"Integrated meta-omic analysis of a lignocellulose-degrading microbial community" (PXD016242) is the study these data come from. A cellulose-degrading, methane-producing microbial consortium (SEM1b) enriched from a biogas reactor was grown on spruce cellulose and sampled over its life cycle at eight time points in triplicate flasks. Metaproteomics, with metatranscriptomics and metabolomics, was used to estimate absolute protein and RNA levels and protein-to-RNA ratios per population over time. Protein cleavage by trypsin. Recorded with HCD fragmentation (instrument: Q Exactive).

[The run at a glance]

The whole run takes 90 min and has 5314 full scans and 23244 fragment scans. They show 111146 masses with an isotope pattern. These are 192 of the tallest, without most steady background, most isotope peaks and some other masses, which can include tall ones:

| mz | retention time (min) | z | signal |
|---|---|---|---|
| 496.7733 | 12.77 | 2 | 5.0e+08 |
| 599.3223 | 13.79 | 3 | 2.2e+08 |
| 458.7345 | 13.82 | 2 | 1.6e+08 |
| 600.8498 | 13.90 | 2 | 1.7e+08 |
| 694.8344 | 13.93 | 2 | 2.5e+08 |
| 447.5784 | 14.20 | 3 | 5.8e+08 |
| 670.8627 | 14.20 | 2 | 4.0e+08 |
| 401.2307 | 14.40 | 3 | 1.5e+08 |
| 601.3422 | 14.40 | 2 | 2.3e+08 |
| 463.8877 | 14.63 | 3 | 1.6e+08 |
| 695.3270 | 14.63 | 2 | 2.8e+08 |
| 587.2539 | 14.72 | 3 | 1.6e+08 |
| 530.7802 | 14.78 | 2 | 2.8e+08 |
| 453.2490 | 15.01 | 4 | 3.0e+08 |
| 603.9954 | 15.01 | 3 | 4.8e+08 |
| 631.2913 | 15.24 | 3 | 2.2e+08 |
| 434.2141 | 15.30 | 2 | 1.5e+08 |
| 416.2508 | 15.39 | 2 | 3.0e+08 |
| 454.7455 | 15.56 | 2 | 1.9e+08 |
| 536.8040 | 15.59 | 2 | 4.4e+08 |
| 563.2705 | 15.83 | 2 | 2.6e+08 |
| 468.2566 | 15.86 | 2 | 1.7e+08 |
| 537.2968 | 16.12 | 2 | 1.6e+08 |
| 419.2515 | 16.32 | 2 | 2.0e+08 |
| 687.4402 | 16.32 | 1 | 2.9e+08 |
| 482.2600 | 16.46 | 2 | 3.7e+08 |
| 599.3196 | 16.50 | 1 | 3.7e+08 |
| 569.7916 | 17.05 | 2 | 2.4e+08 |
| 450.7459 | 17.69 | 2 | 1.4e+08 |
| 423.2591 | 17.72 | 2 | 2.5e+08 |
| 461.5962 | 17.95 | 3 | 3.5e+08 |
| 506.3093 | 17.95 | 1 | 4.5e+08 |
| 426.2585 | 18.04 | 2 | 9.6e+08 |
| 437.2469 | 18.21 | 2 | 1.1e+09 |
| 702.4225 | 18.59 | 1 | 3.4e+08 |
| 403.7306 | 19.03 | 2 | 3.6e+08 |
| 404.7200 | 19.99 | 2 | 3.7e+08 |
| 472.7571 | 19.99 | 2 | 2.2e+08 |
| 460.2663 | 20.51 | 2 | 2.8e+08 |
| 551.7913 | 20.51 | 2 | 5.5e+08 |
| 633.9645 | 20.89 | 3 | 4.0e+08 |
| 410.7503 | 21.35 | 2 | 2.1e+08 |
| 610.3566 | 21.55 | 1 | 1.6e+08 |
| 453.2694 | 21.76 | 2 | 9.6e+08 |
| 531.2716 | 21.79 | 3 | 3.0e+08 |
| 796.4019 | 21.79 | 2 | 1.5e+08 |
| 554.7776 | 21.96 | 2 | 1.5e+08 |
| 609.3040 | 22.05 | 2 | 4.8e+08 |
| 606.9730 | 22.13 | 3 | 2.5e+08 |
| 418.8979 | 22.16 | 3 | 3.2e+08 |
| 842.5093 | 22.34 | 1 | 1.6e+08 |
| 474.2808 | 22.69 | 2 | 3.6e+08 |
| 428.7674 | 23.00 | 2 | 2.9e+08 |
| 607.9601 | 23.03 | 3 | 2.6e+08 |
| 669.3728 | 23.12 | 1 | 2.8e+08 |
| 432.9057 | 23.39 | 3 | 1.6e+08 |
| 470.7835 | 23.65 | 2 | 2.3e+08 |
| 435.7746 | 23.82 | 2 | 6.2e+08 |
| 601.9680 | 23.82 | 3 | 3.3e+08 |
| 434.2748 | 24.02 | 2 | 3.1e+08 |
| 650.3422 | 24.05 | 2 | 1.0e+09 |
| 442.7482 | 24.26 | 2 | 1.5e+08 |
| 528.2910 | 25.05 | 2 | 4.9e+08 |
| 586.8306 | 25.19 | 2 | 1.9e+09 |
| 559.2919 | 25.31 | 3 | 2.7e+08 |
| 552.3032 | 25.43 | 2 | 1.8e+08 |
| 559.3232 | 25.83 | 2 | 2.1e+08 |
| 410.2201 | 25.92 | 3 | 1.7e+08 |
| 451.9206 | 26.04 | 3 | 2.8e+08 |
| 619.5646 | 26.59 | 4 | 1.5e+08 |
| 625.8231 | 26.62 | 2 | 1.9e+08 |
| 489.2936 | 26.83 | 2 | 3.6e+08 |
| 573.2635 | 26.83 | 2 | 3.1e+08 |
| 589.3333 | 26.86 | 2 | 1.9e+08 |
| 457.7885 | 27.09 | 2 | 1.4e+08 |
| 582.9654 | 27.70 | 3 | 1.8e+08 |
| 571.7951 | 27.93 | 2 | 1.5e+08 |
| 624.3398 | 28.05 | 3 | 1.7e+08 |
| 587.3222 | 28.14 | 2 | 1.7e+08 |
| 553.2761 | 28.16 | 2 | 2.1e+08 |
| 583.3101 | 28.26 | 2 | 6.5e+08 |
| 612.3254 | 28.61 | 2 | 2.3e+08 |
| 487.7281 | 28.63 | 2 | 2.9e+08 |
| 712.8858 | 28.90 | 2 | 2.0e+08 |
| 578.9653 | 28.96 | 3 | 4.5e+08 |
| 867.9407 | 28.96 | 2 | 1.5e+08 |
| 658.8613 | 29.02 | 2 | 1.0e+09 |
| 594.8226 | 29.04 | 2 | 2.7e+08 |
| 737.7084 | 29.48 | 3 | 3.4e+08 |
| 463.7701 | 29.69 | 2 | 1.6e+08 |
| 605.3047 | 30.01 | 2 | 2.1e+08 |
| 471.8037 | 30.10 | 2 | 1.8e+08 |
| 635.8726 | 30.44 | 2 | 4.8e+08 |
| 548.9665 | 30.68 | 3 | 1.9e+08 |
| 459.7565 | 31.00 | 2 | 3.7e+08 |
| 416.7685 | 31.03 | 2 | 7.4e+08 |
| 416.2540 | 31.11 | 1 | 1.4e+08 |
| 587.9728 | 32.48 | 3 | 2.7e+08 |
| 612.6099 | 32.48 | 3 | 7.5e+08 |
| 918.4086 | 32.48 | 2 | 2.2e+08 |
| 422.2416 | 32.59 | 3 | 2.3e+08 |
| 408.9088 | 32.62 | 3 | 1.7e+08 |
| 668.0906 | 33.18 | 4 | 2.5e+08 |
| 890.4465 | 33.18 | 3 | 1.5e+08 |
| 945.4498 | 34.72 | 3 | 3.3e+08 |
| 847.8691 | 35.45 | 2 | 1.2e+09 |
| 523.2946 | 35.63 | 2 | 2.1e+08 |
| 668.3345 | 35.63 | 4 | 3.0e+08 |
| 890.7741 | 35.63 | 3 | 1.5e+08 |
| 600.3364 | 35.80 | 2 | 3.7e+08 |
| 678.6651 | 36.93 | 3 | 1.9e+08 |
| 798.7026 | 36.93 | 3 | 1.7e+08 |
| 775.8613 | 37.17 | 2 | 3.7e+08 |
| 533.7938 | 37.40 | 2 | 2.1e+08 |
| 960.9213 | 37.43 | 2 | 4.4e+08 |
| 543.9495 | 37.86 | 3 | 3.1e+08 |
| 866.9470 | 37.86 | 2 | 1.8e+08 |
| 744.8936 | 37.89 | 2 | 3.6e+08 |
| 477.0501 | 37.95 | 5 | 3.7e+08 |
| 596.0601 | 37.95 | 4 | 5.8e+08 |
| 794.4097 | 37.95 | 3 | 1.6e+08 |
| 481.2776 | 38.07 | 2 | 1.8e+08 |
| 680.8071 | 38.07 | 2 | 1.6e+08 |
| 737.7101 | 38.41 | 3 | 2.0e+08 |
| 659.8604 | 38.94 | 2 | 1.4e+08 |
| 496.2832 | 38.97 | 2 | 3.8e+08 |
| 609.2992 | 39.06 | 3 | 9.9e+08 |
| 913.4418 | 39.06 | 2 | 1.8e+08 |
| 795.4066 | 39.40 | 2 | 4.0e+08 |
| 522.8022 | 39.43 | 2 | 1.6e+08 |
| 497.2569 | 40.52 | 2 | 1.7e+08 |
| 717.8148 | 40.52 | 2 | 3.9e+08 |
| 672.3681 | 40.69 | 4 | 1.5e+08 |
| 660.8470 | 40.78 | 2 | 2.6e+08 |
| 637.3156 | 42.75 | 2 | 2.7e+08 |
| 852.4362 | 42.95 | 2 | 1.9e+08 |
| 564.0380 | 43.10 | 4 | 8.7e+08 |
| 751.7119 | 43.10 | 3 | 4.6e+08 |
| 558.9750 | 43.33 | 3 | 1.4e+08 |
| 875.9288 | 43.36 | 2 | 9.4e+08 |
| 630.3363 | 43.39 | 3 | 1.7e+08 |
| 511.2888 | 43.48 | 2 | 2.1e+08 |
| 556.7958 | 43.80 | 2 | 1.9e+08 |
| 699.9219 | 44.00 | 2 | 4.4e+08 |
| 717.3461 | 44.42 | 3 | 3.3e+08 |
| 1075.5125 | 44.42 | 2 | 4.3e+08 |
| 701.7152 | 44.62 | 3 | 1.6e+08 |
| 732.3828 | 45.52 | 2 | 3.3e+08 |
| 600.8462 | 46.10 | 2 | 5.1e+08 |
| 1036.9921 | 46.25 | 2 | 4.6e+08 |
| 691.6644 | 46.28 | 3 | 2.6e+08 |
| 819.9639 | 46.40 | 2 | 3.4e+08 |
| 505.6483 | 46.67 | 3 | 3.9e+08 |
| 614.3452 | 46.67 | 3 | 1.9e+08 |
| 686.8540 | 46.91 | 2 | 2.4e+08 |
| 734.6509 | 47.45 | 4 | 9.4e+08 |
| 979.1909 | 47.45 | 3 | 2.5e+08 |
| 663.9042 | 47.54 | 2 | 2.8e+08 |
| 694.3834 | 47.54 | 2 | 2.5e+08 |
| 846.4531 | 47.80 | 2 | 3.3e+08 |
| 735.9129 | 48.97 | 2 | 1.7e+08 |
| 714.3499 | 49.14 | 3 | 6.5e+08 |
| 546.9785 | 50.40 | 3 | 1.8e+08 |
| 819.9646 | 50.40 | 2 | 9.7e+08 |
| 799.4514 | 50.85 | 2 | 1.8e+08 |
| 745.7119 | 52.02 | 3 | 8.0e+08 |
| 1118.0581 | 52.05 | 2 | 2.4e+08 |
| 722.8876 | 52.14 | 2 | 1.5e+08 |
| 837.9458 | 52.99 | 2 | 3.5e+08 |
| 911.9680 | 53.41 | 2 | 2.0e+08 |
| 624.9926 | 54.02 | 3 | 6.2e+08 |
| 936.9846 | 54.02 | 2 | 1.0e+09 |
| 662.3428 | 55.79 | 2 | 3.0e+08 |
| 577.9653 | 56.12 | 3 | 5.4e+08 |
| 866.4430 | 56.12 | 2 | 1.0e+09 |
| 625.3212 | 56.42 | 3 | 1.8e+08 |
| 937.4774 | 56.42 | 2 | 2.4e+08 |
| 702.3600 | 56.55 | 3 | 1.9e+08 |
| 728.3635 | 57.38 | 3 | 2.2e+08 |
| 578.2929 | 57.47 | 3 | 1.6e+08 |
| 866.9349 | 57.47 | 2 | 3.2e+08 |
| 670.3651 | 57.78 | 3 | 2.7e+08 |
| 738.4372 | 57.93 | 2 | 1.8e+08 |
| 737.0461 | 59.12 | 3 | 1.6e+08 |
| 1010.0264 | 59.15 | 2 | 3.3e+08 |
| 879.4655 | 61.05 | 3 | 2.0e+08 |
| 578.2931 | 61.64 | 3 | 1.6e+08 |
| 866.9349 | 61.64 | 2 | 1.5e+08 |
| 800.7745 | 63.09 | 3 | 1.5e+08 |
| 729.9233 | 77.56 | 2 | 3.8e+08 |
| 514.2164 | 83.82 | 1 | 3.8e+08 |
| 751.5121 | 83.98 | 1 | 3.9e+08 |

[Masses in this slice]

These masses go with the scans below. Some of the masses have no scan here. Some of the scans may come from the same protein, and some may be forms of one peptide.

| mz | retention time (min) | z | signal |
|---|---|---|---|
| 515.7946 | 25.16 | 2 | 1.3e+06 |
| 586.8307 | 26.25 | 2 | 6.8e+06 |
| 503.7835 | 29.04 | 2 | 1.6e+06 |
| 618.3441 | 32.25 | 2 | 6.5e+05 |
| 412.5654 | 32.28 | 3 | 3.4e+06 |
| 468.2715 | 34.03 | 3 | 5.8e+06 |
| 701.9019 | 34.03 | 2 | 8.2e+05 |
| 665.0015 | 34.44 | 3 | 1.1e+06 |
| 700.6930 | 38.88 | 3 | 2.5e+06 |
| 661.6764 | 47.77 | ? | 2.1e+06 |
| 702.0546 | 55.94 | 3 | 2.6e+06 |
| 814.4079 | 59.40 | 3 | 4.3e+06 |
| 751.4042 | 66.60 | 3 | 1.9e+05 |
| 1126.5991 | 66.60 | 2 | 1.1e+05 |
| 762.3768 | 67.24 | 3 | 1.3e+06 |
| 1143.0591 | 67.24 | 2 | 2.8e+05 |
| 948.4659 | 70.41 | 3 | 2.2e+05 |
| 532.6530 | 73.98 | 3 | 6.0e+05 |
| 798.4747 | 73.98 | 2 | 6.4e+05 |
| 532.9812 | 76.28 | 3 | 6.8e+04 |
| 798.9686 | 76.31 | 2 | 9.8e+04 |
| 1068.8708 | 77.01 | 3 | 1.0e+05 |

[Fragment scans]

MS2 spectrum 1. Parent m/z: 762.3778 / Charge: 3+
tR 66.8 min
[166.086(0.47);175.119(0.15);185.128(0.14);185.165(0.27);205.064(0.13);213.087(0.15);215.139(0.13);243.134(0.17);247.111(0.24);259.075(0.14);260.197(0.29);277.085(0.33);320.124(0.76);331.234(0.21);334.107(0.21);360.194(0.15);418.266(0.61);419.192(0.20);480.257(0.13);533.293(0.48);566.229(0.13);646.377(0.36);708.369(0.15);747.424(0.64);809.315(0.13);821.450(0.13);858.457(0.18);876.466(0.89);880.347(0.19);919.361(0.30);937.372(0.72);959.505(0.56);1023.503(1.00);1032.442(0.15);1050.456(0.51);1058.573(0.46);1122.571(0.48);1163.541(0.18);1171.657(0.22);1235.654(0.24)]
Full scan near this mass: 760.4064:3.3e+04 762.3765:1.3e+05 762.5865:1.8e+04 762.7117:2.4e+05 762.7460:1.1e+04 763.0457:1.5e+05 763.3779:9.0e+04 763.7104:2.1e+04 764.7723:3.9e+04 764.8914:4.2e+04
Fragment assignments:
  185.128 internal AL
  205.064 internal M[Oxidation]G
  215.139 internal TL
  247.111 internal VM[Oxidation]
  260.197 y2
  320.124 b3
  331.234 y3
  334.107 internal M[Oxidation]GE
  418.266 y4
  419.192 b4
  533.293 y5
  566.229 b5
  646.377 y6
  747.424 y7
  809.315 b8
  858.457 y8-H2O
  876.466 y8
  880.347 b9
  919.361 b10-H2O
  937.372 b10
  1032.442 b11-H2O
  1050.456 b11
  1163.541 b12
Assignment: DGFVM[Oxidation]GEGAGIIIMETLDSALK selected as M+2
How sure: high, 90%
Source protein: 3-oxoacyl-[acyl-carrier-protein] synthase 2 (fabF, F4LTK8, Tepidanaerobacter acetatoxydans)

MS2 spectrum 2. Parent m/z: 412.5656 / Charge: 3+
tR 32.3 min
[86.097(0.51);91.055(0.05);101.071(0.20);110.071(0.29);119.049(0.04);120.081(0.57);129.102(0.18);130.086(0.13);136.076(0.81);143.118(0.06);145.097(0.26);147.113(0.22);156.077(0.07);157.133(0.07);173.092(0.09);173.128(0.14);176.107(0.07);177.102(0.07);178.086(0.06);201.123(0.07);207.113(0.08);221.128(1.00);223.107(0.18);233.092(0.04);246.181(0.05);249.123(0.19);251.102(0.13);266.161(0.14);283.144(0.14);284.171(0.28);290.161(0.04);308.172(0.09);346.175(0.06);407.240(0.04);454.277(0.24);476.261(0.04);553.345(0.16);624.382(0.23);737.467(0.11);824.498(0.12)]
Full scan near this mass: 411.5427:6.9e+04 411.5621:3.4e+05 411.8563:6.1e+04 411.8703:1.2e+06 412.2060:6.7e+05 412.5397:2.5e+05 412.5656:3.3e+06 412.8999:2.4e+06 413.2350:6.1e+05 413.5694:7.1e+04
Fragment assignments:
  86.097 imm(L/I)
  110.071 imm(H)
  120.081 imm(F)
  129.102 y1-H2O
  130.086 y1-NH3
  136.076 imm(Y)
  147.113 y1
  173.128 internal SL-CO
  201.123 internal SL
  221.128 a2
  223.107 internal YS-CO
  233.092 internal YS-H2O
  249.123 b2
  251.102 internal YS
  266.161 y2-H2O
  284.171 y2
  308.172 internal GLH
  407.240 internal VGLH
  454.277 y4
  553.345 y5
  624.382 y6
  737.467 y7
  824.498 y8
Assignment: TFYSLAVGLHK
How sure: very high, 99%
Source protein: PhoH family protein (Cthe_1304, A3DF07, Acetivibrio thermocellus)

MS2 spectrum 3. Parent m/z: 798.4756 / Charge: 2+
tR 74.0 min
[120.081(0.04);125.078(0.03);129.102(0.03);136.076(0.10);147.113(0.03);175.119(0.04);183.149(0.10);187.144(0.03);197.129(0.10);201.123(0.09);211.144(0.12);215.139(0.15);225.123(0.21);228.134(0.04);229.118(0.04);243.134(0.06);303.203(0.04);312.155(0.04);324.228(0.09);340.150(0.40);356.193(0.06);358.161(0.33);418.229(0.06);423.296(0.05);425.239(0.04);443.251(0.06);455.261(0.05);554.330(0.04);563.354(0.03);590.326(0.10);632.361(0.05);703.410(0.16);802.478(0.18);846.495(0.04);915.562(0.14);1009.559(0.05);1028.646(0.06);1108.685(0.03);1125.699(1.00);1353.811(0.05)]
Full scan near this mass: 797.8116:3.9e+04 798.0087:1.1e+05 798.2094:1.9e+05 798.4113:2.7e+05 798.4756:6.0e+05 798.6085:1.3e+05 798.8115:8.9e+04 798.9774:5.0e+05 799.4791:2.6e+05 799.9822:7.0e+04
Fragment assignments:
  175.119 y1
  183.149 internal IP-CO
  201.123 internal LS
  211.144 internal IP
  215.139 a2
  225.123 b2-H2O
  229.118 internal LD
  243.134 b2
  324.228 internal IPL
  340.150 b3-H2O
  358.161 b3
  423.296 internal PLLV
  563.354 y10^2
  590.326 y5
  703.410 y6
  802.478 y7
  915.562 y8
  1028.646 y9
  1125.699 y10
  1353.811 y12
Assignment: ELDIPLLVLSQLSR
How sure: very high, 99%
Source protein: Replicative DNA helicase (dnaB, B5Y879, Coprothermobacter proteolyticus)

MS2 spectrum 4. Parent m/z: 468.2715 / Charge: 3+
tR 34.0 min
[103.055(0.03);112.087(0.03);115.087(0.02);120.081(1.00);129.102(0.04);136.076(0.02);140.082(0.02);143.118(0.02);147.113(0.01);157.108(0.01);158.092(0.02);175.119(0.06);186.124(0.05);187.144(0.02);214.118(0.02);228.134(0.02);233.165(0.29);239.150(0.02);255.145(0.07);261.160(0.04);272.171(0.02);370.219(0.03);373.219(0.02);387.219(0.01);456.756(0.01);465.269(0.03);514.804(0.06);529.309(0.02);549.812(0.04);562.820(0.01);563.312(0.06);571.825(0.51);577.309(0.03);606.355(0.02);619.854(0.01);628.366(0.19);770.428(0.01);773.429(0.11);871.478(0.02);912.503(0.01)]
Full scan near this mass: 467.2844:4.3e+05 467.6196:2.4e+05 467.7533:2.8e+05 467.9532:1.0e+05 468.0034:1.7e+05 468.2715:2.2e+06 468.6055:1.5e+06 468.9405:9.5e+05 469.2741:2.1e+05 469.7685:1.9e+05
Fragment assignments:
  112.087 imm(R-NH3)
  120.081 imm(F)
  157.108 y1-H2O
  158.092 y1-NH3
  175.119 y1
  186.124 internal NV-CO
  214.118 internal NV
  228.134 y4-NH3^2
  233.165 a2
  255.145 y2-NH3
  261.160 b2
  272.171 y2
  370.219 internal NVR
  373.219 y3
  387.219 y7^2
  456.756 y8-NH3^2
  465.269 y8^2
  514.804 y9^2
  529.309 y5
  562.820 y10-H2O^2
  563.312 y10-NH3^2
  571.825 y10^2
  619.854 y11-NH3^2
  628.366 y11^2
  773.429 y7
  912.503 y8-NH3
Assignment: FLNVRPFGVTPR
How sure: very high, 99%
Source protein: PhoH family protein (Cthe_1304, A3DF07, Acetivibrio thermocellus)

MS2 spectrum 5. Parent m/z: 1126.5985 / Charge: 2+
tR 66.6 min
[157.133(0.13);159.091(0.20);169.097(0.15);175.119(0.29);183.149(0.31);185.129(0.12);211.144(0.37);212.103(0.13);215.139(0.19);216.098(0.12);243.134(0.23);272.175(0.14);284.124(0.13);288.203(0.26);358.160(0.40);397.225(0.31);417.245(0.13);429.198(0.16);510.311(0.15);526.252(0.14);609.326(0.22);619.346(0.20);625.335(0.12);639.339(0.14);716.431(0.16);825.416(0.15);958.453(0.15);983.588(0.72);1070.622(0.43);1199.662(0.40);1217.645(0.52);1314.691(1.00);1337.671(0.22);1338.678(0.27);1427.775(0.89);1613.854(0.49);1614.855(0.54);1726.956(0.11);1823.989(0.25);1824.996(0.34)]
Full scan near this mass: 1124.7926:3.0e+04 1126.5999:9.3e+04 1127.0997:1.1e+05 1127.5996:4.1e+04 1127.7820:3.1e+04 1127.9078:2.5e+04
Fragment assignments:
  159.091 imm(W)
  169.097 internal AP
  175.119 y1
  183.149 internal PL-CO
  211.144 internal PL
  215.139 a2
  243.134 b2
  284.124 internal DAP
  288.203 y2
  358.160 b3
  397.225 internal PLW
  417.245 y3
  429.198 b4
  510.311 internal PLWI
  526.252 b5
  625.335 internal PLWID
  639.339 b6
  716.431 y6
  825.416 b7
  983.588 y9
  1070.622 y10
  1199.662 y11
  1314.691 y12
  1427.775 y13
  1613.854 y14
  1614.855 y14 M+1
  1823.989 y16
  1824.996 y16 M+1
Assignment: LEDAPLWIDESPGLSVLEIR
How sure: very high, 99%
Source protein: Replicative DNA helicase (dnaB, B5Y879, Coprothermobacter proteolyticus)

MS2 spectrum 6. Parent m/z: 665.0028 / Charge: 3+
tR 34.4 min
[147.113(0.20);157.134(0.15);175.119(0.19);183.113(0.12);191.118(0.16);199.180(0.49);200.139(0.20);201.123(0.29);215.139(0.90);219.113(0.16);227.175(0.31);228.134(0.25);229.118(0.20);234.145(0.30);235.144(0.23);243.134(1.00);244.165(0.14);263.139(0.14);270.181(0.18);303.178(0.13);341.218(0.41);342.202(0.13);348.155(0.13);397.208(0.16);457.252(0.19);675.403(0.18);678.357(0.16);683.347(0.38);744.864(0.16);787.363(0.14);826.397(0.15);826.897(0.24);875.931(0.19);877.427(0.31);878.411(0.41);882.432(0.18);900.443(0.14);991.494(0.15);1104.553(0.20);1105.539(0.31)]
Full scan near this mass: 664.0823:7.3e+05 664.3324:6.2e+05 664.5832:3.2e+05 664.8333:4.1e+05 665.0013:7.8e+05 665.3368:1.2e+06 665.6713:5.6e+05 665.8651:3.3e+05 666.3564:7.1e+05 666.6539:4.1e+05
Fragment assignments:
  147.113 y1
  215.139 a2
  234.145 y2
  243.134 b2
  342.202 b3
  397.208 y3
  744.864 y12^2
  787.363 y6
  826.397 y13^2
  826.897 y13^2 M+1
  875.931 y14^2
  882.432 y7-H2O
  900.443 y7
Assignment: IEVYTTEEKLNEFYSK
How sure: very high, 99%
Source protein: PhoH family protein (Cthe_1304, A3DF07, Acetivibrio thermocellus)

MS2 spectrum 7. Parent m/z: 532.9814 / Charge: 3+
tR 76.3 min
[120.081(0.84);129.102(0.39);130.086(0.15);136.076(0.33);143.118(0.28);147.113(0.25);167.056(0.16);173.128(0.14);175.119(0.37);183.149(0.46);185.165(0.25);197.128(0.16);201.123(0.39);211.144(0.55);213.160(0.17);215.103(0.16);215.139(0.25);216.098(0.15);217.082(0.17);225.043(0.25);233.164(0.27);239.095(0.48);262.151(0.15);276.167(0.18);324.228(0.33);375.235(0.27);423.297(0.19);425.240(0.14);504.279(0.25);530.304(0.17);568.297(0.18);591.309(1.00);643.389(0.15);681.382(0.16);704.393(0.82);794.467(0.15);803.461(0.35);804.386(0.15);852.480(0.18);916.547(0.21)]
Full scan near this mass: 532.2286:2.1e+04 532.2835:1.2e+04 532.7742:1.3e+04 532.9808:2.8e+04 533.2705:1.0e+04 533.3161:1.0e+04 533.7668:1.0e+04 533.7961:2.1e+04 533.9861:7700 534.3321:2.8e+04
Compared with scan 3, the neutral mass is about 0.99 Da heavier. Shared peaks include scan 3's y1. Shifted by that mass: that scan's y5 to 591.309, y6 to 704.393, y7 to 803.461, y8 to 916.547.
Fragment assignments:
  175.119 y1
  215.139 a2
  262.151 y2
  324.228 internal IPL
  375.235 y3
  423.297 internal PLLV
  504.279 y4
  568.297 b5
  591.309 y5
  681.382 b6
  704.393 y6
  794.467 b7
  803.461 y7
  916.547 y8
Assignment: ELDIPLLVLSQ[Deamidated]LSR
How sure: very high, 99%
Source protein: Replicative DNA helicase (dnaB, B5Y879, Coprothermobacter proteolyticus)

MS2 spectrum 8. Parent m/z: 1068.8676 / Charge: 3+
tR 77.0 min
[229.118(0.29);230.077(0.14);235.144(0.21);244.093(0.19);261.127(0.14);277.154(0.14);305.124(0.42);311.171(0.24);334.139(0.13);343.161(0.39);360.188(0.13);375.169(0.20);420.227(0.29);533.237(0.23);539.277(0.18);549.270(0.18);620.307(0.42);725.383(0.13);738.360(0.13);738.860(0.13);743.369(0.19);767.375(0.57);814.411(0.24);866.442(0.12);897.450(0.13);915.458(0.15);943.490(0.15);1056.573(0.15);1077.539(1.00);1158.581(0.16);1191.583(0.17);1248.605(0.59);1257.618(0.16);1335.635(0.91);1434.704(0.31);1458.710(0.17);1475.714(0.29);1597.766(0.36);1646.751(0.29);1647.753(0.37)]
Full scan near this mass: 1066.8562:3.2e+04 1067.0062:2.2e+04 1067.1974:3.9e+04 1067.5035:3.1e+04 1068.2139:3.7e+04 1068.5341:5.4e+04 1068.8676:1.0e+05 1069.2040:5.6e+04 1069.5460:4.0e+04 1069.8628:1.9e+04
Fragment assignments:
  230.077 b2
  311.171 y6-NH3^2
  343.161 b3
  539.277 y5
  743.369 y15-NH3^2
  866.442 b9-NH3
  1158.581 y11
Assignment: DNLLDVVGGQEYVAQ[Deamidated]VASSVYTAANVGTYAK selected as M+1
How sure: very low, 10%
Close rivals: DNLLDVVGGQ[Deamidated]EYVAQVASSVYTAANVGTYAK selected as M+1 (very low, 10%); DNLLDVVGGQEYVAQVASSVYTAANVGTYAK selected as M+2 (very low, 10%)
Either deamidation, or the instrument picked a heavier isotope.
Source protein: Replicative DNA helicase (dnaB, B5Y879, Coprothermobacter proteolyticus), if the peptide is right

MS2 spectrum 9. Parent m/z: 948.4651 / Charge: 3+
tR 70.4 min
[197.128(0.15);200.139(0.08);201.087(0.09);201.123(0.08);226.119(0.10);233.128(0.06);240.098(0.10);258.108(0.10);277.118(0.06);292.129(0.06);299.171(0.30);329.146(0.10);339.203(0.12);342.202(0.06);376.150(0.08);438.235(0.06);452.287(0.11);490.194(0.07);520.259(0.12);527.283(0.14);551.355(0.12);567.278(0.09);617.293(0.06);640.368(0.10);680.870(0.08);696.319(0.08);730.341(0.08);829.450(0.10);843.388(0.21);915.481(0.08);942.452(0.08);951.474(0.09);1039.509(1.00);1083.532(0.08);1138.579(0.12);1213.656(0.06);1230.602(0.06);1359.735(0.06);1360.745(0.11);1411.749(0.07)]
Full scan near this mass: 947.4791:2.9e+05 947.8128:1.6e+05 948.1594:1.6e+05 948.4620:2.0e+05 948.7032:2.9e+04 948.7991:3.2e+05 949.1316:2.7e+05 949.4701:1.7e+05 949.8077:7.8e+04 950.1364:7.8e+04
Fragment assignments:
  197.128 internal VP
  201.087 internal EA
  240.098 internal EQ-H2O
  258.108 internal EQ
  277.118 internal FE
  292.129 internal QY
  299.171 b3
  329.146 internal EAQ
  342.202 internal ILD
  438.235 y3
  520.259 y8^2
  527.283 b5
  567.278 y4
  640.368 b6
  696.319 y5
  730.341 internal PVFEEQ
  843.388 y6
  942.452 y7
  951.474 b9-NH3
  1039.509 y8
  1083.532 b10
  1138.579 y9
  1230.602 b11
Assignment: ANILDIEAQDFFAEQVPVFEEQYK
How sure: very high, 99%
Source protein: PhoH family protein (Cthe_1304, A3DF07, Acetivibrio thermocellus)

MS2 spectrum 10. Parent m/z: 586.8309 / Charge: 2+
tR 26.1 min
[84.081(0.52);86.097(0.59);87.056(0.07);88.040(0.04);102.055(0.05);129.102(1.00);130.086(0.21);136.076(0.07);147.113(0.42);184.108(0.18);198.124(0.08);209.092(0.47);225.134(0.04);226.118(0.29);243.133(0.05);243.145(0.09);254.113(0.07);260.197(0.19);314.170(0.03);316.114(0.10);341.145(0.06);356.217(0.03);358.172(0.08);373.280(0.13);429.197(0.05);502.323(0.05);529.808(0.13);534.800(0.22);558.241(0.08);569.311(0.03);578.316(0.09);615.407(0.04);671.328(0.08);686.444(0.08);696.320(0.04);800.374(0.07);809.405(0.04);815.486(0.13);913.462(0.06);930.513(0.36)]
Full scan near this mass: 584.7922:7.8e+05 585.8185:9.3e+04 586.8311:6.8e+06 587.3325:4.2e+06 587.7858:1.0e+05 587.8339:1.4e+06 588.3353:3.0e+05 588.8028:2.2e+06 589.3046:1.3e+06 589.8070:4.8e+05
Fragment assignments:
  84.081 imm(K-NH3)
  86.097 imm(L/I)
  87.056 imm(N)
  88.040 imm(D)
  102.055 imm(E)
  129.102 y1-H2O
  130.086 y1-NH3
  147.113 y1
  225.134 b2-H2O
  226.118 b2-NH3
  243.133 internal EL
  243.145 b2
  260.197 y2
  314.170 internal EIA
  341.145 b3-NH3
  356.217 internal LEI
  358.172 b3
  578.316 prec-NH3^2
  686.444 y6
  815.486 y7
  913.462 b8
  930.513 y8
Assignment: KNDELEIALK
How sure: high, 90%
Close rivals: KNDELEAILK (very low, 10%)
The peaks leave doubt about the order of one residue pair.
Source protein: Oxygen sensor histidine kinase NreB (degS, L7VP30, Thermoclostridium stercorarium)

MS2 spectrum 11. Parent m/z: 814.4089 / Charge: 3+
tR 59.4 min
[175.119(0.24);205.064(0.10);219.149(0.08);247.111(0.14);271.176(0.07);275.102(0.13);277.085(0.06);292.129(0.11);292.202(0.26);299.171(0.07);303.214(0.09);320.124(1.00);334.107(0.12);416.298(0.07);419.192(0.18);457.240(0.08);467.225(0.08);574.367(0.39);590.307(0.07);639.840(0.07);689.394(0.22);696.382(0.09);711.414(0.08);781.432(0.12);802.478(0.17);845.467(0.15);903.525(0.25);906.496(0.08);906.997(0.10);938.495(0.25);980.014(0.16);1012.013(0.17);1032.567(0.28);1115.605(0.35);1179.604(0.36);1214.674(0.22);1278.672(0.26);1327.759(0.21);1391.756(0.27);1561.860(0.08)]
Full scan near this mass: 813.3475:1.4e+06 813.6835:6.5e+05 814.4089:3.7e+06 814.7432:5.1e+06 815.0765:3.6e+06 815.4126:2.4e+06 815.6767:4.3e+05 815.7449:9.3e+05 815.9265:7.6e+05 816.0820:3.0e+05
Fragment assignments:
  175.119 y1
  277.085 internal M[Oxidation]E
  292.129 a3
  299.171 internal GAGI
  303.214 y2
  320.124 b3
  416.298 y3
  419.192 b4
  574.367 y5
  590.307 y10^2
  689.394 y6
  802.478 y7
  903.525 y8
  1032.567 y9
  1115.605 y10-CH4SO
  1179.604 y10
Assignment: DGFVMGEGAGIIIM[Oxidation]ETLDSALKR selected as M+2
How sure: high, 90%
Source protein: 3-oxoacyl-[acyl-carrier-protein] synthase 2 (fabF, F4LTK8, Tepidanaerobacter acetatoxydans)

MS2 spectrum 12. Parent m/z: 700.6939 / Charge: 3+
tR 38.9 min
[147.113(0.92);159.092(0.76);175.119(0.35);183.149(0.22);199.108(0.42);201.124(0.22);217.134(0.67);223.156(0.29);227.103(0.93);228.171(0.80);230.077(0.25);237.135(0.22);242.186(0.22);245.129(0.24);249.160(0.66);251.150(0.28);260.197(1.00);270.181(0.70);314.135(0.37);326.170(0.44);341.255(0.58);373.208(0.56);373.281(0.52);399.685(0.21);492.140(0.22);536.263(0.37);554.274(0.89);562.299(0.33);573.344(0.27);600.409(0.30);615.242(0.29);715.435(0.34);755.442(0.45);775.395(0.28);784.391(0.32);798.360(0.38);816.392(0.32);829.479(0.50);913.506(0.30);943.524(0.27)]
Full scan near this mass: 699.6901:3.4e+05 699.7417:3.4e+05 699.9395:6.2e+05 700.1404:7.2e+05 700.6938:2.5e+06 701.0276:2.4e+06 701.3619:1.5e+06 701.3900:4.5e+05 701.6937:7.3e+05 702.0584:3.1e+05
Fragment assignments:
  147.113 y1
  159.092 imm(W)
  228.171 b2
  242.186 y2-H2O
  260.197 y2
  314.135 internal PES
  341.255 b3
  373.281 y3
  600.409 y5
  615.242 internal PESWD
  715.435 y6
  829.479 y7
  943.524 y8
Assignment: VKLPESWDDSNNDNIILK
How sure: very high, 99%
Source protein: PhoH family protein (Cthe_1304, A3DF07, Acetivibrio thermocellus)

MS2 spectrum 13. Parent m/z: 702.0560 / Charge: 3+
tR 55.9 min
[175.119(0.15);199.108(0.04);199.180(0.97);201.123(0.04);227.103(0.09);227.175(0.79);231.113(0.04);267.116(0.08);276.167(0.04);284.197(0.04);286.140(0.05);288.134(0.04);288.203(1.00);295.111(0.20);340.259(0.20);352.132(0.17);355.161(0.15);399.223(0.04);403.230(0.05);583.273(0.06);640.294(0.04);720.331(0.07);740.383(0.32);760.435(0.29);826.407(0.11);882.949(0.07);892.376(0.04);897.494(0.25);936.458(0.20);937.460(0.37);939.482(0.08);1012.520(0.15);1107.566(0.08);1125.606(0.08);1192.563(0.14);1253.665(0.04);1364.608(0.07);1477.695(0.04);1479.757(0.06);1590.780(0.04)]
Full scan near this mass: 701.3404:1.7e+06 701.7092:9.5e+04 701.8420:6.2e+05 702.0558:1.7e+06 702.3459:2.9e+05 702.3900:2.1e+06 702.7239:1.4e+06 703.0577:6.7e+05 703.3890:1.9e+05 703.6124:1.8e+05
Fragment assignments:
  175.119 y1
  199.108 internal PE-CO
  199.180 a2
  227.103 internal PE
  227.175 b2
  284.197 internal LIG
  286.140 internal IGD
  288.203 y2
  340.259 b3
  355.161 internal PEQ
  399.223 internal LIGD
  403.230 y3
  583.273 internal PEQID
  720.331 internal PEQIDH
  740.383 y12^2
  760.435 y6
  826.407 y14^2
  882.949 y15^2
  897.494 y7
  1012.520 y8
  1125.606 y9
  1253.665 y10
  1479.757 y12
Assignment: IILIGDPEQIDHPFLDIR
How sure: very high, 99%
Source protein: PhoH family protein (Cthe_1304, A3DF07, Acetivibrio thermocellus)

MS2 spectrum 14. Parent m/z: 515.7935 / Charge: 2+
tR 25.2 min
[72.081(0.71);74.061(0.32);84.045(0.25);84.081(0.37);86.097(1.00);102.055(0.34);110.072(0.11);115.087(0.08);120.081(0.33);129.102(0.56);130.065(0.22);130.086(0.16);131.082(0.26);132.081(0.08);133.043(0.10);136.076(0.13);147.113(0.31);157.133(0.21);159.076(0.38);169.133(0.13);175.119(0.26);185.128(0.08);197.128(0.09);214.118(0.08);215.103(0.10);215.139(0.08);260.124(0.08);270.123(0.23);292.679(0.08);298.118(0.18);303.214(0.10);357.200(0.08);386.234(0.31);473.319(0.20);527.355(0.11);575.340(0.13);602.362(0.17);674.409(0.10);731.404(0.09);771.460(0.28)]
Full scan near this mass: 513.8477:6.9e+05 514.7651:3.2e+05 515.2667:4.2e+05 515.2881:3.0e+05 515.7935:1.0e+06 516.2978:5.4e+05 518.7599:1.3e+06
Fragment assignments:
  72.081 imm(V)
  74.061 imm(T)
  84.045 imm(E-H2O)
  84.081 imm(K-NH3)
  86.097 imm(L/I)
  102.055 imm(E)
  129.102 y1-H2O
  130.086 y1-NH3
  131.082 a2
  147.113 y1
  159.076 b2
  169.133 internal PV-CO
  197.128 internal PV
  260.124 b3
  386.234 y7^2
  575.340 y5
  674.409 y6
  771.460 y7
Assignment: SATPVSELVK
How sure: very high, 99%
Source protein: Replicative DNA helicase (dnaB, B5Y879, Coprothermobacter proteolyticus)

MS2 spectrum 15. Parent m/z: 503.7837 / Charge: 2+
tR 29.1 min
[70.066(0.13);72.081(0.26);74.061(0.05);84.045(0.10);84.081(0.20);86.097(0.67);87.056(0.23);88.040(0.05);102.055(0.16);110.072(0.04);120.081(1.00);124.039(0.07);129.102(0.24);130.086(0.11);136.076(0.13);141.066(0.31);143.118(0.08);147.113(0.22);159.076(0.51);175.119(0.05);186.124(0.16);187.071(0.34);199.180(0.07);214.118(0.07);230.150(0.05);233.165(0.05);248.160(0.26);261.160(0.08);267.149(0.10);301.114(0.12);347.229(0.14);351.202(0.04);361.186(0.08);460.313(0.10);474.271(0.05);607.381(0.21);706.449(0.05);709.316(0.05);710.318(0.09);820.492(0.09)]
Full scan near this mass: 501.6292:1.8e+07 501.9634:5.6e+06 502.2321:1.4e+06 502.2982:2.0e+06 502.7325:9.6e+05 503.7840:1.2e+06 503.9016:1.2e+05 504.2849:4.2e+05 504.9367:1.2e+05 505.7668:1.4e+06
Fragment assignments:
  72.081 imm(V)
  74.061 imm(T)
  84.045 imm(E-H2O)
  84.081 imm(K-NH3)
  86.097 imm(L/I)
  87.056 imm(N)
  102.055 imm(E)
  120.081 imm(F)
  129.102 y1-H2O
  130.086 y1-NH3
  147.113 y1
  159.076 a2
  186.124 internal NV-CO
  187.071 b2
  214.118 internal NV
  230.150 y2-H2O
  233.165 internal FL-CO
  248.160 y2
  261.160 internal FL
  301.114 b3
  347.229 y3
  361.186 internal NVF
  460.313 y4
  474.271 internal NVFL
  607.381 y5
  706.449 y6
  820.492 y7
Assignment: GENVFLVTK
How sure: very high, 99%
Source protein: PhoH family protein (Cthe_1304, A3DF07, Acetivibrio thermocellus)

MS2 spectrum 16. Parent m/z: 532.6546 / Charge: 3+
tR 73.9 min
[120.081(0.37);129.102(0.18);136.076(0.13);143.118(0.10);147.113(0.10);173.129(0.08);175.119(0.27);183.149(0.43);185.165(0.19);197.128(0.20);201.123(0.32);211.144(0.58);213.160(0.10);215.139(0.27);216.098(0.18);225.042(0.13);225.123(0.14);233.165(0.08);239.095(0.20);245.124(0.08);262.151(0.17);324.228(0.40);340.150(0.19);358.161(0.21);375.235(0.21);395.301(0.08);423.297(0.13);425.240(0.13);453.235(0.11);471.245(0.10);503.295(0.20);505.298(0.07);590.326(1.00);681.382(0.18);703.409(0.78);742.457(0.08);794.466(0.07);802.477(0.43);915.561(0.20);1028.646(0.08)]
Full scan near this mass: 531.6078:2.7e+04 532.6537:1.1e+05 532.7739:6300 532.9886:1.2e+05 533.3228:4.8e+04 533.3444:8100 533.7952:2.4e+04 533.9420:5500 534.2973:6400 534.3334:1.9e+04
The same neutral mass as scan 3, in a different charge state and at about the same time. The peaks in common include that scan's b3, y1, y5, y6, y7, y8 and y9.
Fragment assignments:
  173.129 internal LS-CO
  175.119 y1
  183.149 internal IP-CO
  185.165 internal LV-CO
  201.123 internal LS
  211.144 internal IP
  213.160 internal LV
  215.139 a2
  216.098 internal SQ
  225.123 b2-H2O
  245.124 y2-NH3
  262.151 y2
  324.228 internal IPL
  340.150 b3-H2O
  358.161 b3
  375.235 y3
  423.297 internal PLLV
  453.235 b4-H2O
  471.245 b4
  503.295 y4
  590.326 y5
  681.382 b6
  703.409 y6
  794.466 b7
  802.477 y7
  915.561 y8
  1028.646 y9
Assignment: ELDIPLLVLSQLSR
How sure: very high, 99%
Source protein: Replicative DNA helicase (dnaB, B5Y879, Coprothermobacter proteolyticus)

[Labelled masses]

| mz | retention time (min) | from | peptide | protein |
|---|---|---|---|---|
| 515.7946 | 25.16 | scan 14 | SATPVSELVK | dnaB |
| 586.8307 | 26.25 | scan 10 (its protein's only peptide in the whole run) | KNDELEIALK | degS (rests on one peptide) |
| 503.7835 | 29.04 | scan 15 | GENVFLVTK | PhoH family protein (A3DF07) |
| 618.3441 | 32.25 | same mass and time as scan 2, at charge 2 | TFYSLAVGLHK | PhoH family protein (A3DF07) |
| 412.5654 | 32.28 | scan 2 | TFYSLAVGLHK | PhoH family protein (A3DF07) |
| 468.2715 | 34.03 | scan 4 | FLNVRPFGVTPR | PhoH family protein (A3DF07) |
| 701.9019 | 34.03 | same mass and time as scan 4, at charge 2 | FLNVRPFGVTPR | PhoH family protein (A3DF07) |
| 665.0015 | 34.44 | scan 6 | IEVYTTEEKLNEFYSK | PhoH family protein (A3DF07) |
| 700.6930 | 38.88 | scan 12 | VKLPESWDDSNNDNIILK | PhoH family protein (A3DF07) |
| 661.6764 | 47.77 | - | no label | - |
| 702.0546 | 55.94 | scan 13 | IILIGDPEQIDHPFLDIR | PhoH family protein (A3DF07) |
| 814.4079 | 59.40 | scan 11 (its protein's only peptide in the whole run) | DGFVMGEGAGIIIM[Oxidation]ETLDSALKR selected as M+2 | fabF (rests on one peptide) |
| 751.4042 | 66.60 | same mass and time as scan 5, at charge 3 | LEDAPLWIDESPGLSVLEIR | dnaB |
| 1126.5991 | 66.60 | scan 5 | LEDAPLWIDESPGLSVLEIR | dnaB |
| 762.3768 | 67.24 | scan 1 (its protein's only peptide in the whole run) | DGFVM[Oxidation]GEGAGIIIMETLDSALK selected as M+2 | fabF (rests on one peptide) |
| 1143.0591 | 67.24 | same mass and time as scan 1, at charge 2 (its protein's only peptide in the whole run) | DGFVM[Oxidation]GEGAGIIIMETLDSALK selected as M+2 | fabF (rests on one peptide) |
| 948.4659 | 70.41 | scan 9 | ANILDIEAQDFFAEQVPVFEEQYK | PhoH family protein (A3DF07) |
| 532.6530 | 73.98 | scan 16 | ELDIPLLVLSQLSR | dnaB |
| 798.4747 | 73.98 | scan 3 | ELDIPLLVLSQLSR | dnaB |
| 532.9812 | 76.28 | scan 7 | ELDIPLLVLSQ[Deamidated]LSR | dnaB |
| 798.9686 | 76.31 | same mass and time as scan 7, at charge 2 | ELDIPLLVLSQ[Deamidated]LSR | dnaB |
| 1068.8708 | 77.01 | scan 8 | DNLLDVVGGQEYVAQ[Deamidated]VASSVYTAANVGTYAK selected as M+1 (only a guess) | dnaB, if the peptide is right |

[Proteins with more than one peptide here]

- Scans 1 and 11: 2 peptides of 3-oxoacyl-[acyl-carrier-protein] synthase 2 (fabF, F4LTK8, Tepidanaerobacter acetatoxydans). These scans cover residues 228-250 of its 413 residues.
- Scans 2, 4, 6, 9, 12, 13 and 15: 7 peptides of PhoH family protein (Cthe_1304, A3DF07, Acetivibrio thermocellus). These scans cover residues 88-105, 114-122, 130-153, 156-171, 225-236, 268-278 and 400-417 of its 457 residues.
- Scans 3, 5, 7, 14 and 16: 3 peptides of Replicative DNA helicase (dnaB, B5Y879, Coprothermobacter proteolyticus). These scans cover residues 156-165, 281-300 and 349-362 of its 456 residues. Scan 8 may belong here too.